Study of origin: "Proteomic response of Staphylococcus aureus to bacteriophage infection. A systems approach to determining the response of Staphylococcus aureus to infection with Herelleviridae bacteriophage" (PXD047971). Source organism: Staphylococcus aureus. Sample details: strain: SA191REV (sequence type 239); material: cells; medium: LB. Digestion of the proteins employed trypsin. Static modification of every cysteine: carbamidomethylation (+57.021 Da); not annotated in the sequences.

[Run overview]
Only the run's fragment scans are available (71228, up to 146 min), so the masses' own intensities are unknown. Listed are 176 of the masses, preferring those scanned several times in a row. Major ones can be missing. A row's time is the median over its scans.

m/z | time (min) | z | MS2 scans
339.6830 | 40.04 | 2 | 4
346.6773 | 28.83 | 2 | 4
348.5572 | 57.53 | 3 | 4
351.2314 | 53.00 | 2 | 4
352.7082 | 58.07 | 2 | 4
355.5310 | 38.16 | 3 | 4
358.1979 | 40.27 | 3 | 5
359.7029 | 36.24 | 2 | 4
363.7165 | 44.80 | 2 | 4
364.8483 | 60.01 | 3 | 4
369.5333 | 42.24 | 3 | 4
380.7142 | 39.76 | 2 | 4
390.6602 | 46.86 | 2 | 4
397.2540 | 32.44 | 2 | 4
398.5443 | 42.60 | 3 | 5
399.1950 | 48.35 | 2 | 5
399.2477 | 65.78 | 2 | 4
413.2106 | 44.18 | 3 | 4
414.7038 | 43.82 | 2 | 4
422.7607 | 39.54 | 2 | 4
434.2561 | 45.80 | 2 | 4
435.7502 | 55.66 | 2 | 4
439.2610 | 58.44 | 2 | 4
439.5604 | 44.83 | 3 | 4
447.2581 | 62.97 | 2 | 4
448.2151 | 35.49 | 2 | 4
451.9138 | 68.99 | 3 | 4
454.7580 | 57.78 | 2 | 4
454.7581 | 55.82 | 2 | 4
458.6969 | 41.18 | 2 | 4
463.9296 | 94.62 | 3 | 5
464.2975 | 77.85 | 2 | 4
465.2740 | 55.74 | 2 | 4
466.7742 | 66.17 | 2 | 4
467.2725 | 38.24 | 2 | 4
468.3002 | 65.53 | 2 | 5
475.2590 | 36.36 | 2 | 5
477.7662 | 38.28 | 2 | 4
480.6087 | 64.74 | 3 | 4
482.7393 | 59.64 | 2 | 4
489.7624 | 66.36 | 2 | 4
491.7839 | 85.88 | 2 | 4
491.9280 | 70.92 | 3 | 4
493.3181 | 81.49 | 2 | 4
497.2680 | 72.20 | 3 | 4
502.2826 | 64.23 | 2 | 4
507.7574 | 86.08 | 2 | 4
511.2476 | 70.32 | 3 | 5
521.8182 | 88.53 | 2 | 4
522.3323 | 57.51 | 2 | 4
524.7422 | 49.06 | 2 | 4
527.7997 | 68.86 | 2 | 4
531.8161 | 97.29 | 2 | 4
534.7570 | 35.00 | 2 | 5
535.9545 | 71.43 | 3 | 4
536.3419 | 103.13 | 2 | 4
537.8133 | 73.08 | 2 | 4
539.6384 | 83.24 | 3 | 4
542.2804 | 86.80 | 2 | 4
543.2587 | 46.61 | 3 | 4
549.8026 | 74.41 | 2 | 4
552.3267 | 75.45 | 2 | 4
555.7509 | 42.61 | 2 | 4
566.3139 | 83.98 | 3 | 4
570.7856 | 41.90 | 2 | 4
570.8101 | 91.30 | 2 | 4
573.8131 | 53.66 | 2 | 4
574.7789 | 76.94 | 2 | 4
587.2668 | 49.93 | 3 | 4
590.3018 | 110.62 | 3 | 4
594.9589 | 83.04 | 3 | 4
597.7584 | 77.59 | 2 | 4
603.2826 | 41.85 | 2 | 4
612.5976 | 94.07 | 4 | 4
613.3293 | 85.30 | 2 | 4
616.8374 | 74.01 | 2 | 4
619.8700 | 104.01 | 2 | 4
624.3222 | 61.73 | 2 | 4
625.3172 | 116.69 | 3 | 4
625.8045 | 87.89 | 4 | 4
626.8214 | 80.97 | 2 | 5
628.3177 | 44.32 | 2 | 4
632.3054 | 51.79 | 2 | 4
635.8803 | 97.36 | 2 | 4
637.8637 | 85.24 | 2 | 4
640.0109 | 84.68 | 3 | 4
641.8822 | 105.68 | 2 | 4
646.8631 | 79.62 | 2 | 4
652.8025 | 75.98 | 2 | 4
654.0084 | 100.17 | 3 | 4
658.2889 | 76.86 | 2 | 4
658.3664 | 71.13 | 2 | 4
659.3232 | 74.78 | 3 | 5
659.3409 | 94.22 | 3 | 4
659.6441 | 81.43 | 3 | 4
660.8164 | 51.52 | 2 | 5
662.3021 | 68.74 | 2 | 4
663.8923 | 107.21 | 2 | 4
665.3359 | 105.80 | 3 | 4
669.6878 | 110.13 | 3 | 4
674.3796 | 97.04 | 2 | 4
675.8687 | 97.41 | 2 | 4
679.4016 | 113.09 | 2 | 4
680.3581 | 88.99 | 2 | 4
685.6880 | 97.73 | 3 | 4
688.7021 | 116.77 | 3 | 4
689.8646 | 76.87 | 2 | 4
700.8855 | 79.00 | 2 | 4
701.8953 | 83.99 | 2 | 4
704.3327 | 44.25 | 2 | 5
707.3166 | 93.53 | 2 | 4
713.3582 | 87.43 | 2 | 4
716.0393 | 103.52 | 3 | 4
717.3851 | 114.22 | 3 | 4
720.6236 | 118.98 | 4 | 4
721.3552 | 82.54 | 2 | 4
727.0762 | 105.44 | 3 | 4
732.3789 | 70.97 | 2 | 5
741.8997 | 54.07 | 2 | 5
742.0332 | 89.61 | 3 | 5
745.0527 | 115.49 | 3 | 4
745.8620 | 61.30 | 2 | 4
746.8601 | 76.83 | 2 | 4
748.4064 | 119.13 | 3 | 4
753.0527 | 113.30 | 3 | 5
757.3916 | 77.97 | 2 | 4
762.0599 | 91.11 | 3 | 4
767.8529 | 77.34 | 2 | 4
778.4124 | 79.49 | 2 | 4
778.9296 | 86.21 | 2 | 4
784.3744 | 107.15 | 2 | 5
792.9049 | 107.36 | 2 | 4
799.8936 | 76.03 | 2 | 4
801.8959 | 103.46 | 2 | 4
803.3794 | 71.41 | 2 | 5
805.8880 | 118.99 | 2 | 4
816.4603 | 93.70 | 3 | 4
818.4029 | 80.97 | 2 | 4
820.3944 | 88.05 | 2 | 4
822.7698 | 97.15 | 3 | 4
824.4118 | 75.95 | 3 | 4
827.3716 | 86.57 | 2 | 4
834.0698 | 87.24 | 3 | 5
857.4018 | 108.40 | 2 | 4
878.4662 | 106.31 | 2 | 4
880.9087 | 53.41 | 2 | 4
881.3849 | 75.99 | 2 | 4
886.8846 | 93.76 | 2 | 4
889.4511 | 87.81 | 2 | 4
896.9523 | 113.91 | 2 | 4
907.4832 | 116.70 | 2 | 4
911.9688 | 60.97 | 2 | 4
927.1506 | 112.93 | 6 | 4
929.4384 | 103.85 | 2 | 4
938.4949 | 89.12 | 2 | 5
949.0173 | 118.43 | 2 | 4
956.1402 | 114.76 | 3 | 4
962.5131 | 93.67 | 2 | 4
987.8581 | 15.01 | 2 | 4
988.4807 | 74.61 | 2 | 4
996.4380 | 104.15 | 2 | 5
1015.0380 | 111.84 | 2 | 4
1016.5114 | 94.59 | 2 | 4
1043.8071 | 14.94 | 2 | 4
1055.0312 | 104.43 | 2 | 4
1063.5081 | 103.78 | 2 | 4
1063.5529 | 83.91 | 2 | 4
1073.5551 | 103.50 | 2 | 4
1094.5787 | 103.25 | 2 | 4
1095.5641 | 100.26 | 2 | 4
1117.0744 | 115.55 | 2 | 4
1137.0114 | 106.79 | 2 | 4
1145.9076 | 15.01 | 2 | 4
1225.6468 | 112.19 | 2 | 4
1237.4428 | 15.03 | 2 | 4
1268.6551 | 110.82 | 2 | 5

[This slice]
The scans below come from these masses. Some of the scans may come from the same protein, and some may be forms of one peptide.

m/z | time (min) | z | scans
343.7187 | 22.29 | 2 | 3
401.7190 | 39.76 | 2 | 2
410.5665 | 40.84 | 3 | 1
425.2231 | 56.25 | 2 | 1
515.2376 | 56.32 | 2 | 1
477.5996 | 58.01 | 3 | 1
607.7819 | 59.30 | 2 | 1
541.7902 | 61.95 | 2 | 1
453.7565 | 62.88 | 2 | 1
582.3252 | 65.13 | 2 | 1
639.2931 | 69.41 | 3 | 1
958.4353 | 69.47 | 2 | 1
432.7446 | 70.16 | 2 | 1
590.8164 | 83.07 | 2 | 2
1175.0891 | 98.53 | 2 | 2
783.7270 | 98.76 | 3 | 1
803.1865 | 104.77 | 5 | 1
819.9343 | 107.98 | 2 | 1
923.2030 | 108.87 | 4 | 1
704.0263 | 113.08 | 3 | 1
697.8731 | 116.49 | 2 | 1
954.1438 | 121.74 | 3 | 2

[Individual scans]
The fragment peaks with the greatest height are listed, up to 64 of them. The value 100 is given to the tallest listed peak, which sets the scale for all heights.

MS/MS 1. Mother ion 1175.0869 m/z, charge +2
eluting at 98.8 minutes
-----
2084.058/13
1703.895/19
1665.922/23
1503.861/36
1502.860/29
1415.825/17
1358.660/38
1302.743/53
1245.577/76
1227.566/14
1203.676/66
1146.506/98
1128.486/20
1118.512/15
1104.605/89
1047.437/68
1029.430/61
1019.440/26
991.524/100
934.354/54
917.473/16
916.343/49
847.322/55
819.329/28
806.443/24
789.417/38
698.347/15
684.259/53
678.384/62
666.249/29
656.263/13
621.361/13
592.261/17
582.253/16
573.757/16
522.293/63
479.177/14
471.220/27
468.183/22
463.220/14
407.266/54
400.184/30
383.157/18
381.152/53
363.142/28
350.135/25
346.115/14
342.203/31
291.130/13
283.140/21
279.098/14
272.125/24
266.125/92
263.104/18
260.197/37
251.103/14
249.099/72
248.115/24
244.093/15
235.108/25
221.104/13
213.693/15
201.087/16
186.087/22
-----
Ions assigned: [(260.20, "y2"), (407.27, "y3"), (522.29, "y4"), (621.36, "y5"), (678.38, "y6"), (806.44, "y7"), (991.52, "y9"), (1104.61, "y10"), (1203.68, "y11"), (1302.74, "y12"), (1415.83, "y13"), (1502.86, "y14"), (1665.92, "y15"), (2084.06, "y19"), (266.13, "b2"), (381.15, "b3"), (468.18, "b4"), (684.26, "b6"), (847.32, "b7"), (934.35, "b8"), (1047.44, "b9"), (1146.51, "b10"), (573.76, "b10++"), (1245.58, "b11"), (1358.66, "b12"), (789.42, "y7-NH3"), (917.47, "y8-NH3"), (248.12, "b2-H2O"), (249.10, "b2-NH3"), (363.14, "b3-H2O"), (666.25, "b6-H2O"), (916.34, "b8-H2O"), (1029.43, "b9-H2O"), (1227.57, "b11-H2O"), (656.26, "a6"), (819.33, "a7"), (1019.44, "a9"), (1118.51, "a10"), (186.09, "int GQ"), (235.11, "int DF-CO"), (244.09, "int QD"), (251.10, "int YS"), (263.10, "int DF"), (272.13, "int GVD"), (400.18, "int QGVD"), (1503.86, "y14 M+1")]
Top hit: HQDSSEYSIVVLGQQGVDFLK
Match confidence: near certain, 99%
Protein: ATP synthase gamma chain (atpG, Q99SF4)

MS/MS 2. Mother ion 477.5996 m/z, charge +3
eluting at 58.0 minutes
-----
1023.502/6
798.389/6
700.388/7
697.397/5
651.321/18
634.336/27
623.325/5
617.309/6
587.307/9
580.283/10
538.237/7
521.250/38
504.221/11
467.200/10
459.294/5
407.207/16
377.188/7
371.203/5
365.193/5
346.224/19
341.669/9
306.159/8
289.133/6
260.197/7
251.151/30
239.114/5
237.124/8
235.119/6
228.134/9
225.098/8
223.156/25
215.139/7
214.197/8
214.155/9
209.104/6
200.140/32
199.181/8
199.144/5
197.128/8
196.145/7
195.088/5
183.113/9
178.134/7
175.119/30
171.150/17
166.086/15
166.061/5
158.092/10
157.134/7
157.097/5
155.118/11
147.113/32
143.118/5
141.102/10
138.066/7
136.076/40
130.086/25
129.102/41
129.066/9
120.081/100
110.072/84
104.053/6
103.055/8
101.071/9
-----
Ions assigned: none
Top hit: none found

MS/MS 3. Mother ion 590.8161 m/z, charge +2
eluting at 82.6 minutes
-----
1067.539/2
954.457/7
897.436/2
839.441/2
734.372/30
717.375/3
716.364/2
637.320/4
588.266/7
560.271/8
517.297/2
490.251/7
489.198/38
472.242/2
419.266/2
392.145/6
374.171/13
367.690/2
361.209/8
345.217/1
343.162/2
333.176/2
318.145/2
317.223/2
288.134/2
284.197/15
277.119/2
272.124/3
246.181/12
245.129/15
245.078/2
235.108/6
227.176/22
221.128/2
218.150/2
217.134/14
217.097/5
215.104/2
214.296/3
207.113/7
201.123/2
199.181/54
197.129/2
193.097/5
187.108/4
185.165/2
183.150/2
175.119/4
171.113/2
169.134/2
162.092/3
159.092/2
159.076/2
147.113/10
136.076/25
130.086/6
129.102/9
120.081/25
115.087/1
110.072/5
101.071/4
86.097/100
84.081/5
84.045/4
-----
Ions assigned: [(147.11, "y1"), (218.15, "y2"), (333.18, "y3"), (897.44, "y8"), (171.11, "b2"), (284.20, "b3"), (129.10, "y1-H2O"), (130.09, "y1-NH3"), (201.12, "y2-NH3"), (84.05, "imm. E-H2O"), (84.08, "imm. K-NH3"), (86.10, "imm. L/I"), (101.07, "imm. Q"), (110.07, "imm. H")]
Top hit: IGLQIHGEDAK
Match confidence: long shot, 30%
Lower-ranked matches: other (likely, 70%)
Protein: Uncharacterized protein (QU38_16740, A0AA40MGX7), if the peptide is right

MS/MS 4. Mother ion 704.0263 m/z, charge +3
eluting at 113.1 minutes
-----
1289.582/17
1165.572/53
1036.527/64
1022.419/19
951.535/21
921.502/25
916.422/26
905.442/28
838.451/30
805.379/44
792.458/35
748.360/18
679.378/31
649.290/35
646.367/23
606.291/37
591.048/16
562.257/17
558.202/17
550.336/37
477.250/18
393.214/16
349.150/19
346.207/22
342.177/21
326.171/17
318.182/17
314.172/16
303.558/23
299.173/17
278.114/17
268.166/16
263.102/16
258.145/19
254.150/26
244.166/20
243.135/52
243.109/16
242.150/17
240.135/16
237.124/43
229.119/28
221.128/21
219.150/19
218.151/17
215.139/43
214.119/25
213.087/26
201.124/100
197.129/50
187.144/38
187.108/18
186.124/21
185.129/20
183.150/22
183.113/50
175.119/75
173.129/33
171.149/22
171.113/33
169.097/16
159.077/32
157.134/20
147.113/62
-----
Ions assigned: none
Top hit: unidentified
Part of the spectrum fits: VNQIGTLTETFDAIEMAQK, charge 3, m/z 703.69; its peaks: y1 147.11, b2 214.12, b3 342.18, y3 346.21, y4 477.25, y5 606.29, y8 905.44

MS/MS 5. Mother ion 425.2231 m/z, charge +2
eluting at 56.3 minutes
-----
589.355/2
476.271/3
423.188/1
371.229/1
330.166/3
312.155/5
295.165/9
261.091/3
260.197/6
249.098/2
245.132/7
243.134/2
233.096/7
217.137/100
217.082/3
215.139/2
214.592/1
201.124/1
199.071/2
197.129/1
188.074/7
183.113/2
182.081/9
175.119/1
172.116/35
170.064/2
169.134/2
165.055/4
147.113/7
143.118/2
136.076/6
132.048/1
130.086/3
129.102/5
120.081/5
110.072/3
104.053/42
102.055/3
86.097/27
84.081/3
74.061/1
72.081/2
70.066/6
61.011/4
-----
Ions assigned: [(147.11, "y1"), (260.20, "y2"), (476.27, "y4"), (589.36, "y5"), (261.09, "b2"), (129.10, "y1-H2O"), (130.09, "y1-NH3"), (371.23, "y3-H2O"), (233.10, "a2"), (312.16, "int ELS-H2O"), (330.17, "int ELS"), (84.08, "imm. K-NH3"), (86.10, "imm. L/I"), (102.06, "imm. E"), (104.05, "imm. M")]
Top hit: MELSEIK
Match confidence: toss-up, 45%
Lower-ranked matches: other (toss-up, 55%)
Protein: Peptide chain release factor 2 (prfB, Q99VM1), if the peptide is right

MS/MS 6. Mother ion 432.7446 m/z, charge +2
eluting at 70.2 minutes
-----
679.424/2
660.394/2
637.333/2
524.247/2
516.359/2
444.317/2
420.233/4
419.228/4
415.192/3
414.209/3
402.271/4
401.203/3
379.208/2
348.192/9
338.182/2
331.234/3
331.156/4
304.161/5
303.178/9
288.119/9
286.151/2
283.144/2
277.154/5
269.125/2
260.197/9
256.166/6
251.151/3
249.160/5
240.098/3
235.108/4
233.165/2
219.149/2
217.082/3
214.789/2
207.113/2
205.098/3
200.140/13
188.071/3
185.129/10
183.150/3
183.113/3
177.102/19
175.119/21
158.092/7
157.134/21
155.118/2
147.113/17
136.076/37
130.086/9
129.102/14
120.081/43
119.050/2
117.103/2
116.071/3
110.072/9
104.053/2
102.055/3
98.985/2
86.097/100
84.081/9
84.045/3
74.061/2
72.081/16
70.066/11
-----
Ions assigned: [(147.11, "y1"), (260.20, "y2"), (444.32, "y4"), (660.39, "y6"), (205.10, "b2"), (129.10, "y1-H2O"), (130.09, "y1-NH3"), (177.10, "a2"), (288.12, "int TDA"), (401.20, "int TDAL"), (74.06, "imm. T"), (84.08, "imm. K-NH3"), (86.10, "imm. L/I"), (120.08, "imm. F")]
Top hit: GFTDALIK
Match confidence: toss-up, 45%
Lower-ranked matches: other (toss-up, 55%)
Protein: DNA primase (dnaG, O05338), if the peptide is right

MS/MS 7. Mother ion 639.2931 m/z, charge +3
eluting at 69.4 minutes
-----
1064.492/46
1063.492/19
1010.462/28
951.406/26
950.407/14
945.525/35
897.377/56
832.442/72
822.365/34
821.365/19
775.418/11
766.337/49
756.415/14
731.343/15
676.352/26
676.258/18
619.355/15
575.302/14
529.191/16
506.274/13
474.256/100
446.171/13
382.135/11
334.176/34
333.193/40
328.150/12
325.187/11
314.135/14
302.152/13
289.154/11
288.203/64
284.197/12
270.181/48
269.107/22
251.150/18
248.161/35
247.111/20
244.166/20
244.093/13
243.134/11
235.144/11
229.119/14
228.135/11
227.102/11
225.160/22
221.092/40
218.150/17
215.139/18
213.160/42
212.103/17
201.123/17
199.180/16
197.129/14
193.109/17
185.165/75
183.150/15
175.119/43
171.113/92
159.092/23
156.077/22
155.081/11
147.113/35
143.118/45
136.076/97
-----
Ions assigned: [(247.11, "y2"), (446.17, "b4"), (731.34, "b7")]
Top hit: MQDAITAVAGASSNTNHPM
Match confidence: toss-up, 55%
Lower-ranked matches: other (toss-up, 45%)
Protein: ATP synthase gamma chain (atpG, Q99SF4), if the peptide is right

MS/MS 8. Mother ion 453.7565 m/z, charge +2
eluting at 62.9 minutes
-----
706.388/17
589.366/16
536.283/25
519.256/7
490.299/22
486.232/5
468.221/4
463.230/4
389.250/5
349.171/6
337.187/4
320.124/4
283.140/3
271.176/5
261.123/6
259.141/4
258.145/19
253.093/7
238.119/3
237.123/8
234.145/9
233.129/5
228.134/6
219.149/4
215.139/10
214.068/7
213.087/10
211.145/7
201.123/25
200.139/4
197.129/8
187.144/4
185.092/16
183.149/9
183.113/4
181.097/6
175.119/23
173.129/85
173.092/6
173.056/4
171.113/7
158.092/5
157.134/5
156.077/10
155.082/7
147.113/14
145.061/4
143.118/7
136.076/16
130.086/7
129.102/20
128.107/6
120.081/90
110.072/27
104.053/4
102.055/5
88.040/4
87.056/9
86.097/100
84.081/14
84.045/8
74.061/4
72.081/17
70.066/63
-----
Ions assigned: none
Top hit: unassigned

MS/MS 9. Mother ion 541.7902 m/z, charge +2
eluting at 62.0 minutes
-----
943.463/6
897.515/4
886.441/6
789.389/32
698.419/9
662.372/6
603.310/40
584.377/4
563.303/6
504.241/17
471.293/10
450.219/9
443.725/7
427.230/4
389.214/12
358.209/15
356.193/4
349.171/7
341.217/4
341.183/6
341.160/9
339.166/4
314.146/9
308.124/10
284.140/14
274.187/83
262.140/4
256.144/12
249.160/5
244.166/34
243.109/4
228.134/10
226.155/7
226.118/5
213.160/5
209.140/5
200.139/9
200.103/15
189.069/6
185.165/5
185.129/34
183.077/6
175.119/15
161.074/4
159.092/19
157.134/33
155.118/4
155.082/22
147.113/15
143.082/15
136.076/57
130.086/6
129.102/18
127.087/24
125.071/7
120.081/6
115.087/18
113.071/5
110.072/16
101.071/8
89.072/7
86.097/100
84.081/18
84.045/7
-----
Ions assigned: [(147.11, "y1"), (262.14, "y2"), (349.17, "y3"), (450.22, "y4"), (563.30, "y5"), (662.37, "y6"), (308.12, "b3"), (129.10, "y1-H2O"), (130.09, "y1-NH3"), (84.08, "imm. K-NH3"), (86.10, "imm. L/I"), (136.08, "imm. Y")]
Top hit: SGYLVITSDK
Match confidence: near certain, 99%
Protein: ATP synthase gamma chain (atpG, Q99SF4)

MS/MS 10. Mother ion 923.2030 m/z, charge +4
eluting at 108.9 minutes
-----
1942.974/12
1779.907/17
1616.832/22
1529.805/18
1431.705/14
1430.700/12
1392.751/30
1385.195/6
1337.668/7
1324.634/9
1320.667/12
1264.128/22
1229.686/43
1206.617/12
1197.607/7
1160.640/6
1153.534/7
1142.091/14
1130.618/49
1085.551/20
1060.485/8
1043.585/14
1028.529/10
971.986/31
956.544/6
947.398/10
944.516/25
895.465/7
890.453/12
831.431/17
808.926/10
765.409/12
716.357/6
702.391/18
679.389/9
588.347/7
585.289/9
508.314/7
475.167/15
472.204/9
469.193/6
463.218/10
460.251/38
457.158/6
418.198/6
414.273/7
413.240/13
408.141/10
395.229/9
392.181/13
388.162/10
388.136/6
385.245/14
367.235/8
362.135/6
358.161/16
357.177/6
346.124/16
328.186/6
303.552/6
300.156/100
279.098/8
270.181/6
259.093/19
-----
Ions assigned: [(460.25, "y4"), (588.35, "y5"), (702.39, "y6"), (831.43, "y7"), (944.52, "y8"), (1043.59, "y9"), (1130.62, "y10"), (1229.69, "y11"), (1392.75, "y12"), (1529.81, "y13"), (765.41, "y13++"), (1616.83, "y14"), (808.93, "y14++"), (1779.91, "y15"), (890.45, "y15++"), (1942.97, "y16"), (971.99, "y16++"), (1028.53, "y17++"), (1085.55, "y18++"), (1142.09, "y19++"), (1206.62, "y20++"), (1264.13, "y21++"), (1320.67, "y22++"), (1385.20, "y23++"), (300.16, "b3"), (413.24, "b4"), (1197.61, "y20-H2O++"), (395.23, "b4-H2O"), (385.25, "a4"), (259.09, "int EE"), (346.12, "int SEE"), (357.18, "int ELN"), (358.16, "int EID"), (388.14, "int EEE"), (388.16, "int YSH"), (392.18, "int DLY"), (472.20, "int DELN"), (475.17, "int SEEE")]
Top hit: AIDLYSEEEIDELNIYYSHYVSVLENKPTSR
Match confidence: near certain, 99%
Protein: ATP synthase gamma chain (atpG, Q99SF4)

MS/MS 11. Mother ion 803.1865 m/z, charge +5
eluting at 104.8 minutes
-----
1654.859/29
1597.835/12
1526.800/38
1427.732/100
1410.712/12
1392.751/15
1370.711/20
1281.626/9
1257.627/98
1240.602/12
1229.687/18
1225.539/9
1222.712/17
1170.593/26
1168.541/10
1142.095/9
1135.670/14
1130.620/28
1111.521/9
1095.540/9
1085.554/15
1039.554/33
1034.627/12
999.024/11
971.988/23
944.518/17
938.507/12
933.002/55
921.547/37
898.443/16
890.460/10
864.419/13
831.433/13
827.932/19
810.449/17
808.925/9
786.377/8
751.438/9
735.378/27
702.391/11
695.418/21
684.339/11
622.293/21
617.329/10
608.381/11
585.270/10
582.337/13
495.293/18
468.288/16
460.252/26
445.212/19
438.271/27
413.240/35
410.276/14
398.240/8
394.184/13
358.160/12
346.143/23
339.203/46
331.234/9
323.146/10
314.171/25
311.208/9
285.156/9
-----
Against scan 10, the neutral mass is about 322.11 Da heavier. The peaks in common include scan 10's y10, y11, y12, y14++, y15++, y16++, y18++ and y19++.
Ions assigned: [(460.25, "y4"), (702.39, "y6"), (831.43, "y7"), (944.52, "y8"), (1130.62, "y10"), (1229.69, "y11"), (1392.75, "y12"), (808.93, "y14++"), (890.46, "y15++"), (971.99, "y16++"), (1085.55, "y18++"), (1142.10, "y19++"), (323.15, "b3"), (394.18, "b4"), (622.29, "b6"), (735.38, "b7"), (898.44, "b8"), (1225.54, "b11-H2O"), (358.16, "int EID"), (413.24, "int AIDL")]
Top hit: ANHAIDLYSEEEIDELNIYYSHYVSVLENKPTSR
Match confidence: near certain, 99%
Protein: ATP synthase gamma chain (atpG, Q99SF4)

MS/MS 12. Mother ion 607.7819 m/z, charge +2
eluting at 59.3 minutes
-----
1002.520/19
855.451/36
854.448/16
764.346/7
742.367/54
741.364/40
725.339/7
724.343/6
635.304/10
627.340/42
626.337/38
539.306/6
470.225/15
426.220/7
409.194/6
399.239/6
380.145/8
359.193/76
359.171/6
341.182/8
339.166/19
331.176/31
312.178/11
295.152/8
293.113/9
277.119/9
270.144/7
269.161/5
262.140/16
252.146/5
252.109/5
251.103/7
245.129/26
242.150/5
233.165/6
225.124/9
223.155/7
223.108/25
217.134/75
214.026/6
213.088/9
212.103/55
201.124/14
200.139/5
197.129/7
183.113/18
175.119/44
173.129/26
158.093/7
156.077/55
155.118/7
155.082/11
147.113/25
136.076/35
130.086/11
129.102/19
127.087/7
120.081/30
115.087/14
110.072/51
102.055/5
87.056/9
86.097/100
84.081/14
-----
Ions assigned: [(147.11, "y1"), (262.14, "y2"), (359.19, "y3"), (635.30, "y5"), (764.35, "y6"), (201.12, "b2"), (129.10, "y1-H2O"), (130.09, "y1-NH3"), (341.18, "y3-H2O"), (470.23, "y4-H2O"), (183.11, "b2-H2O"), (270.14, "b3-H2O"), (173.13, "a2"), (380.15, "int SYE"), (84.08, "imm. K-NH3"), (86.10, "imm. L/I"), (102.06, "imm. E"), (120.08, "imm. F"), (136.08, "imm. Y")]
Top hit: LSSYEFEPDK
Match confidence: near certain, 99%
Protein: ATP synthase gamma chain (atpG, Q99SF4)

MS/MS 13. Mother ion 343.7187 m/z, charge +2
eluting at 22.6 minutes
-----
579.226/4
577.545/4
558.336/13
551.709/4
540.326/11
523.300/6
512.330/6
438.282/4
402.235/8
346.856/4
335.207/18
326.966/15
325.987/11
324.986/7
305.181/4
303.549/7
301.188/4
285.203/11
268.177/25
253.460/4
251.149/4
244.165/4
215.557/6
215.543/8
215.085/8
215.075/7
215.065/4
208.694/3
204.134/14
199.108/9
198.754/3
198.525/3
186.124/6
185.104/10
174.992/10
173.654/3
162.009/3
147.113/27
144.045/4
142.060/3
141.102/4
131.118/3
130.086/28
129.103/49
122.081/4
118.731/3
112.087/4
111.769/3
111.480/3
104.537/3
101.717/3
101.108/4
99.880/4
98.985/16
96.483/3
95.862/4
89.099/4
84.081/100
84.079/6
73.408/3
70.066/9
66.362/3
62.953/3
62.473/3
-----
Ions assigned: none
Top hit: not identified

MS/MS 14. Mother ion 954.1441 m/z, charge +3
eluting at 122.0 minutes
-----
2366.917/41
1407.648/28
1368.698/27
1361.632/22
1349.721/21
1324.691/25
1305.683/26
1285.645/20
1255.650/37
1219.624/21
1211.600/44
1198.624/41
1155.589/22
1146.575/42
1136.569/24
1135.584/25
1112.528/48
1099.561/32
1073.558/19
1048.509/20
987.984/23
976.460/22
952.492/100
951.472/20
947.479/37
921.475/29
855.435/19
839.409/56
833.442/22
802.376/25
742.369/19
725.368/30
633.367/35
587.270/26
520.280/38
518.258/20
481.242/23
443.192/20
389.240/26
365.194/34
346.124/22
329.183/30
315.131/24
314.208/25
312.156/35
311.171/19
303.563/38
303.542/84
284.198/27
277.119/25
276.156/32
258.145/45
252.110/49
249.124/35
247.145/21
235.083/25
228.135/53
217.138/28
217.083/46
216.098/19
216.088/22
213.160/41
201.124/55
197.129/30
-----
Ions assigned: none
Top hit: none found
Part of the spectrum fits: IMTEHLNIFVGLTDEAQNAEIMIEK, charge 3, m/z 953.82; its peaks: y2 276.16, y3 389.24, y4 520.28, y5 633.37, b6 725.37, y7 833.44, b7 839.41, b8 952.49, b9 1099.56, y10 1146.58, b10 1198.62, b11 1255.65

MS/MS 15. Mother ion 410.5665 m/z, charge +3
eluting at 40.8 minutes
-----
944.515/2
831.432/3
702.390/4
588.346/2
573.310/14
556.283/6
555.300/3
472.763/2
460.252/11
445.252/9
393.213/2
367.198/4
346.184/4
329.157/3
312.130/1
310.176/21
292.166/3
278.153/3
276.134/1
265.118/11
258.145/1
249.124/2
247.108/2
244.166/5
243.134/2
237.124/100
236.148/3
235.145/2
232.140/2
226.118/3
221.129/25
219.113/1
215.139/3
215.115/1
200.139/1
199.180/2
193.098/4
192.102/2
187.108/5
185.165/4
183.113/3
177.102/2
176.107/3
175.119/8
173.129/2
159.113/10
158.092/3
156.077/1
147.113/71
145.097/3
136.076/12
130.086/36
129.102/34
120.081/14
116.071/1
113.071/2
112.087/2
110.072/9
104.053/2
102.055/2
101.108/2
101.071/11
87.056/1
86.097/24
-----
Against scan 10, this peptide measures about 2460.11 Da lighter. The peaks in common include scan 10's y4, y5, y6, y7 and y8.
Ions assigned: [(175.12, "y1"), (460.25, "y4"), (588.35, "y5"), (702.39, "y6"), (831.43, "y7"), (944.52, "y8"), (472.76, "y8++"), (187.11, "b2"), (158.09, "y1-NH3"), (159.11, "a2"), (86.10, "imm. L/I"), (87.06, "imm. N"), (101.11, "imm. K"), (102.06, "imm. E"), (112.09, "imm. R-NH3")]
Top hit: VSVLENKPTSR
Match confidence: very likely, 90%
Protein: ATP synthase gamma chain (atpG, Q99SF4)

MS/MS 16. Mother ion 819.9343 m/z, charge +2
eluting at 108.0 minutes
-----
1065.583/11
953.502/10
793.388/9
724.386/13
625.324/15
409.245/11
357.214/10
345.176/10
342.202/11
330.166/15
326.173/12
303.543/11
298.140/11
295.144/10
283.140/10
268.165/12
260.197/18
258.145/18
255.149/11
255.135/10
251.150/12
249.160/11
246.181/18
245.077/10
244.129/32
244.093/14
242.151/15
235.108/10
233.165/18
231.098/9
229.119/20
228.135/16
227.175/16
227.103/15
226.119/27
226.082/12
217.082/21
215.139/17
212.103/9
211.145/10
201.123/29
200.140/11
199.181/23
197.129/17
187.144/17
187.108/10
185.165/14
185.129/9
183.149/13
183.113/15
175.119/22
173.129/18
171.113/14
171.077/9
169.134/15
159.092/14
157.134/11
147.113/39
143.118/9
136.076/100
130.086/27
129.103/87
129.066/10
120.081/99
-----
Ions assigned: [(147.11, "y1"), (246.18, "y2"), (409.25, "y3"), (625.32, "y5"), (724.39, "y6"), (1065.58, "y9"), (244.13, "b2"), (345.18, "b3"), (129.10, "y1-H2O"), (130.09, "y1-NH3"), (226.12, "b2-H2O"), (227.10, "b2-NH3"), (330.17, "int TDI"), (342.20, "int DIL"), (136.08, "imm. Y")]
Top hit: DKTDILDLVSEYVK isolated at M+1
Match confidence: near certain, 99%
Protein: DNA primase (dnaG, O05338)

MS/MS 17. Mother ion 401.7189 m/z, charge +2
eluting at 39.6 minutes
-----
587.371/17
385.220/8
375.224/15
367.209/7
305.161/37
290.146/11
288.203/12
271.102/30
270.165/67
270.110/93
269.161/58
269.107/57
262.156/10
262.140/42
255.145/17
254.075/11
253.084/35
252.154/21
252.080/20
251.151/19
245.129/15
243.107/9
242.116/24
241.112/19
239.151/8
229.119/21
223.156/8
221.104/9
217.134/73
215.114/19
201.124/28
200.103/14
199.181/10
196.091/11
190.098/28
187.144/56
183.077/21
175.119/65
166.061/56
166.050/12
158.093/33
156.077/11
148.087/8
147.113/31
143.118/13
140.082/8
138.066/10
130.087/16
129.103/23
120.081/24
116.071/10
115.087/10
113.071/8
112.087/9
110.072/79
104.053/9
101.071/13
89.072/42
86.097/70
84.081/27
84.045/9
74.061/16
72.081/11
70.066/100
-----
Ions assigned: [(147.11, "y1"), (262.14, "y2"), (375.22, "y3"), (200.10, "b2"), (129.10, "y1-H2O"), (130.09, "y1-NH3"), (183.08, "b2-NH3"), (84.05, "imm. Q-NH3"), (84.08, "imm. K-NH3"), (86.10, "imm. L/I"), (101.07, "imm. Q")]
Top hit: AQDIIDK
Match confidence: very likely, 90%
Protein: Peptide chain release factor 2 (prfB, Q99VM1)

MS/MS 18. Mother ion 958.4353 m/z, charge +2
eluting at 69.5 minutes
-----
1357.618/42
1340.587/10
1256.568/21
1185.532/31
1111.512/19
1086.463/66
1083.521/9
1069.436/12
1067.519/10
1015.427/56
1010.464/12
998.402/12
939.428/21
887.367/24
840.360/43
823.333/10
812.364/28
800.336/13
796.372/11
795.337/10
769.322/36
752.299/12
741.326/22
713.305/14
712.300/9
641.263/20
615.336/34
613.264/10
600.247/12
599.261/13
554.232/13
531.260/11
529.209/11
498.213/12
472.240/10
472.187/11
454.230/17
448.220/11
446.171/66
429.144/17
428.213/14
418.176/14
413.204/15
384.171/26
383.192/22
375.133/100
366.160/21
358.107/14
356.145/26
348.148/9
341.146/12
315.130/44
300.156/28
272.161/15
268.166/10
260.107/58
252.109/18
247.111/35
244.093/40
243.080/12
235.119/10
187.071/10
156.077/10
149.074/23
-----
Ions assigned: [(247.11, "y2"), (384.17, "y3"), (498.21, "y4"), (599.26, "y5"), (713.31, "y6"), (800.34, "y7"), (887.37, "y8"), (1015.43, "y10"), (1086.46, "y11"), (1185.53, "y12"), (1256.57, "y13"), (1357.62, "y14"), (260.11, "b2"), (375.13, "b3"), (446.17, "b4"), (366.16, "y3-H2O"), (998.40, "y10-NH3"), (1069.44, "y11-NH3"), (1340.59, "y14-NH3"), (243.08, "b2-NH3"), (358.11, "b3-NH3"), (429.14, "b4-NH3"), (418.18, "a4"), (187.07, "int DA"), (235.12, "int HP"), (244.09, "int QD"), (252.11, "int NH"), (272.16, "int TAV"), (300.16, "int DAI"), (315.13, "int QDA"), (428.21, "int QDAI")]
Top hit: MQDAITAVAGASSNTNHPM
Match confidence: near certain, 99%
Protein: ATP synthase gamma chain (atpG, Q99SF4)

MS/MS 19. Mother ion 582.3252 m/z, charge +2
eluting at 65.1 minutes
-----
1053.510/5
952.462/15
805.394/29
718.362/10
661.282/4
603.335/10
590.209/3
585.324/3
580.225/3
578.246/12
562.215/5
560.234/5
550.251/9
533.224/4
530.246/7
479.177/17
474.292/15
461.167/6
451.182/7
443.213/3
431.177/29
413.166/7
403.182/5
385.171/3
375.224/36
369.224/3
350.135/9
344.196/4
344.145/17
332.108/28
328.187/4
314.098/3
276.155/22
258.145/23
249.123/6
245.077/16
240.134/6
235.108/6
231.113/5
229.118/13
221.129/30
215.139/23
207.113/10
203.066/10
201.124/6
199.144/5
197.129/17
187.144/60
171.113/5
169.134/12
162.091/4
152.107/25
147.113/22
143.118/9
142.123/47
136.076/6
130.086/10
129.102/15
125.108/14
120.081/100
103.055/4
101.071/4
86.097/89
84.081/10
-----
Ions assigned: [(147.11, "y1"), (171.11, "b2"), (805.39, "b9"), (129.10, "y1-H2O"), (130.09, "y1-NH3"), (143.12, "a2"), (84.08, "imm. K-NH3"), (86.10, "imm. L/I"), (136.08, "imm. Y")]
Top hit: GLAGAYSANVLK
Match confidence: very likely, 90%
Protein: ATP synthase gamma chain (atpG, Q99SF4)

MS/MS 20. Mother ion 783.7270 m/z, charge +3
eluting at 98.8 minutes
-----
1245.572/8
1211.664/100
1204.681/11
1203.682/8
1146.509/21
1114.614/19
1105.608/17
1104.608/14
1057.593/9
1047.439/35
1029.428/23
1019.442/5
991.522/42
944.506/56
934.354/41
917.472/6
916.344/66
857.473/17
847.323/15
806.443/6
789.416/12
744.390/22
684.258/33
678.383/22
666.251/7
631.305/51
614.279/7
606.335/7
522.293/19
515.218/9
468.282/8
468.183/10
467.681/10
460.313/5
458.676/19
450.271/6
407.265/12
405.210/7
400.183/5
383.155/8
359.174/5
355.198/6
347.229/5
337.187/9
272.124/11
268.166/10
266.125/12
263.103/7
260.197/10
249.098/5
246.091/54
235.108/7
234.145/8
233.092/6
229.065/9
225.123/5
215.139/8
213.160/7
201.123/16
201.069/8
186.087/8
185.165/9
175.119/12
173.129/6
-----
Same neutral mass as scan 1, in a different charge state and at about the same time. Recurring here: that scan's y2, y3, y4, y6, y7, y9, y10 and y11.
Ions assigned: [(260.20, "y2"), (407.27, "y3"), (522.29, "y4"), (678.38, "y6"), (806.44, "y7"), (991.52, "y9"), (1104.61, "y10"), (1203.68, "y11"), (266.13, "b2"), (468.18, "b4"), (684.26, "b6"), (847.32, "b7"), (934.35, "b8"), (467.68, "b8++"), (1047.44, "b9"), (1146.51, "b10"), (1245.57, "b11"), (789.42, "y7-NH3"), (917.47, "y8-NH3"), (249.10, "b2-NH3"), (666.25, "b6-H2O"), (916.34, "b8-H2O"), (458.68, "b8-H2O++"), (1029.43, "b9-H2O"), (515.22, "b9-H2O++"), (1019.44, "a9"), (173.13, "int SI-CO"), (185.17, "int IV-CO"), (186.09, "int GQ"), (201.12, "int SI"), (213.16, "int IV"), (235.11, "int DF-CO"), (263.10, "int DF"), (272.12, "int GVD"), (400.18, "int QGVD"), (1105.61, "y10 M+1"), (1204.68, "y11 M+1")]
Top hit: HQDSSEYSIVVLGQQGVDFLK
Match confidence: near certain, 99%
Protein: ATP synthase gamma chain (atpG, Q99SF4)

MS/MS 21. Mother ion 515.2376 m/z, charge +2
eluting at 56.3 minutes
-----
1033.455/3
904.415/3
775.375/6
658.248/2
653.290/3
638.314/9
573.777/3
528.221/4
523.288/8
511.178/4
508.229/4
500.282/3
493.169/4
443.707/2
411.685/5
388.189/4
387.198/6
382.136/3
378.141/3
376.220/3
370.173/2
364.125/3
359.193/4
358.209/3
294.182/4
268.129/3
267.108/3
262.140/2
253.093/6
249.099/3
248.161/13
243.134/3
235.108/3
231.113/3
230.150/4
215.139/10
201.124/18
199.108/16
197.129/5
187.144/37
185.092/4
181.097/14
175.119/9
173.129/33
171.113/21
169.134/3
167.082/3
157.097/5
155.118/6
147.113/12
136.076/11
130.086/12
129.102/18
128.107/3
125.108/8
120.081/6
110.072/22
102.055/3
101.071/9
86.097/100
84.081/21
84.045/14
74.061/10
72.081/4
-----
Ions assigned: [(147.11, "y1"), (262.14, "y2"), (653.29, "y5"), (129.10, "y1-H2O"), (130.09, "y1-NH3"), (101.07, "a1"), (74.06, "imm. T"), (84.05, "imm. Q-NH3"), (84.08, "imm. K-NH3"), (120.08, "imm. F"), (136.08, "imm. Y")]
Top hit: QFTPYMDK
Match confidence: very likely, 90%
Protein: ATP synthase gamma chain (atpG, Q99SF4)
Another precursor seems to contribute: LSPTIEEHDFQTK, charge 3, m/z 515.59; its peaks: b2 201.12, y2 248.16, y3 376.22, y4 523.29, y5 638.31, y6 775.38, y7 904.42, y8 1033.46

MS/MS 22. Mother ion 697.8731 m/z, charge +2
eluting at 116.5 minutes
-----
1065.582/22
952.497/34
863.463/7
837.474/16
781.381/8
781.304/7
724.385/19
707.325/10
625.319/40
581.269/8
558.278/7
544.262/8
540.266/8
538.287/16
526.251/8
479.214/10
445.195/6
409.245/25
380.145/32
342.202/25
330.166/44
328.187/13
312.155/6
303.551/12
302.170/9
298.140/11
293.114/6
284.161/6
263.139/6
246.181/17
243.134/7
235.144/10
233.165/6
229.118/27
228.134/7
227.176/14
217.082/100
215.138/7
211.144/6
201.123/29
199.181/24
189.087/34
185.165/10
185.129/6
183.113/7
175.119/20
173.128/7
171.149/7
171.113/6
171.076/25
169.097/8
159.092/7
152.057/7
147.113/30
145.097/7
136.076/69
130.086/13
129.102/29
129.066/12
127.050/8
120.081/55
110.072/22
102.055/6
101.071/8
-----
Ions assigned: [(147.11, "y1"), (246.18, "y2"), (409.25, "y3"), (538.29, "y4"), (625.32, "y5"), (724.39, "y6"), (837.47, "y7"), (952.50, "y8"), (1065.58, "y9"), (217.08, "b2"), (330.17, "b3"), (558.28, "b5"), (129.10, "y1-H2O"), (130.09, "y1-NH3"), (312.16, "b3-H2O"), (540.27, "b5-H2O"), (189.09, "a2"), (302.17, "a3"), (199.18, "int IL-CO"), (201.12, "int DI-CO"), (227.18, "int IL"), (229.12, "int DI"), (235.14, "int YV-CO"), (263.14, "int YV"), (293.11, "int EY"), (328.19, "int DLV"), (342.20, "int DIL"), (380.15, "int SEY"), (479.21, "int VSEY"), (102.06, "imm. E"), (136.08, "imm. Y")]
Top hit: TDILDLVSEYVK
Match confidence: near certain, 99%
Protein: DNA primase (dnaG, O05338)

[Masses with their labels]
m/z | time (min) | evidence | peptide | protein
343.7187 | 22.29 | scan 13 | unknown | -
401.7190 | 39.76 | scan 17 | AQDIIDK | prfB
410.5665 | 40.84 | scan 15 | VSVLENKPTSR | atpG
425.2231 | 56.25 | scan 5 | MELSEIK (only a guess) | prfB, if the peptide is right
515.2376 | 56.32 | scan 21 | QFTPYMDK | atpG
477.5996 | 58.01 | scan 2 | unknown | -
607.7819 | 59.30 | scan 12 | LSSYEFEPDK | atpG
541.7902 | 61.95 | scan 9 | SGYLVITSDK | atpG
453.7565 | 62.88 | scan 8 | unknown | -
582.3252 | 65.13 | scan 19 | GLAGAYSANVLK | atpG
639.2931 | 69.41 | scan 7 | MQDAITAVAGASSNTNHPM (uncertain) | atpG, if the peptide is right
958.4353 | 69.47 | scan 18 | MQDAITAVAGASSNTNHPM | atpG
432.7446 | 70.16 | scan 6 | GFTDALIK (only a guess) | dnaG, if the peptide is right
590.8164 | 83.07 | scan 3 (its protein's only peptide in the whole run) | IGLQIHGEDAK (only a guess) | Uncharacterized protein (A0AA40MGX7), if the peptide is right (rests on one peptide)
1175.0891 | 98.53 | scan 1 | HQDSSEYSIVVLGQQGVDFLK | atpG
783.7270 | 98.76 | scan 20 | HQDSSEYSIVVLGQQGVDFLK | atpG
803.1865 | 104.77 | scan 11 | ANHAIDLYSEEEIDELNIYYSHYVSVLENKPTSR | atpG
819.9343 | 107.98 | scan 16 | DKTDILDLVSEYVK isolated at M+1 | dnaG
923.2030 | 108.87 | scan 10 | AIDLYSEEEIDELNIYYSHYVSVLENKPTSR | atpG
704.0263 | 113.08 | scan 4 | unknown | -
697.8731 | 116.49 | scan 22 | TDILDLVSEYVK | dnaG
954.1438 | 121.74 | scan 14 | unknown | -

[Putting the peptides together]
- Scans 1, 9, 10, 11, 12, 15, 18, 19, 20 and 21: 9 peptides of ATP synthase gamma chain (atpG, Q99SF4). These scans cover residues 41-67, 76-97, 107-127, 153-186 and 203-212 of its 288 residues. Scan 7 may belong here too.
- Scans 16 and 22: 2 peptides of DNA primase (dnaG, O05338). These scans cover residues 13-26 of its 605 residues. Scan 6 may belong here too.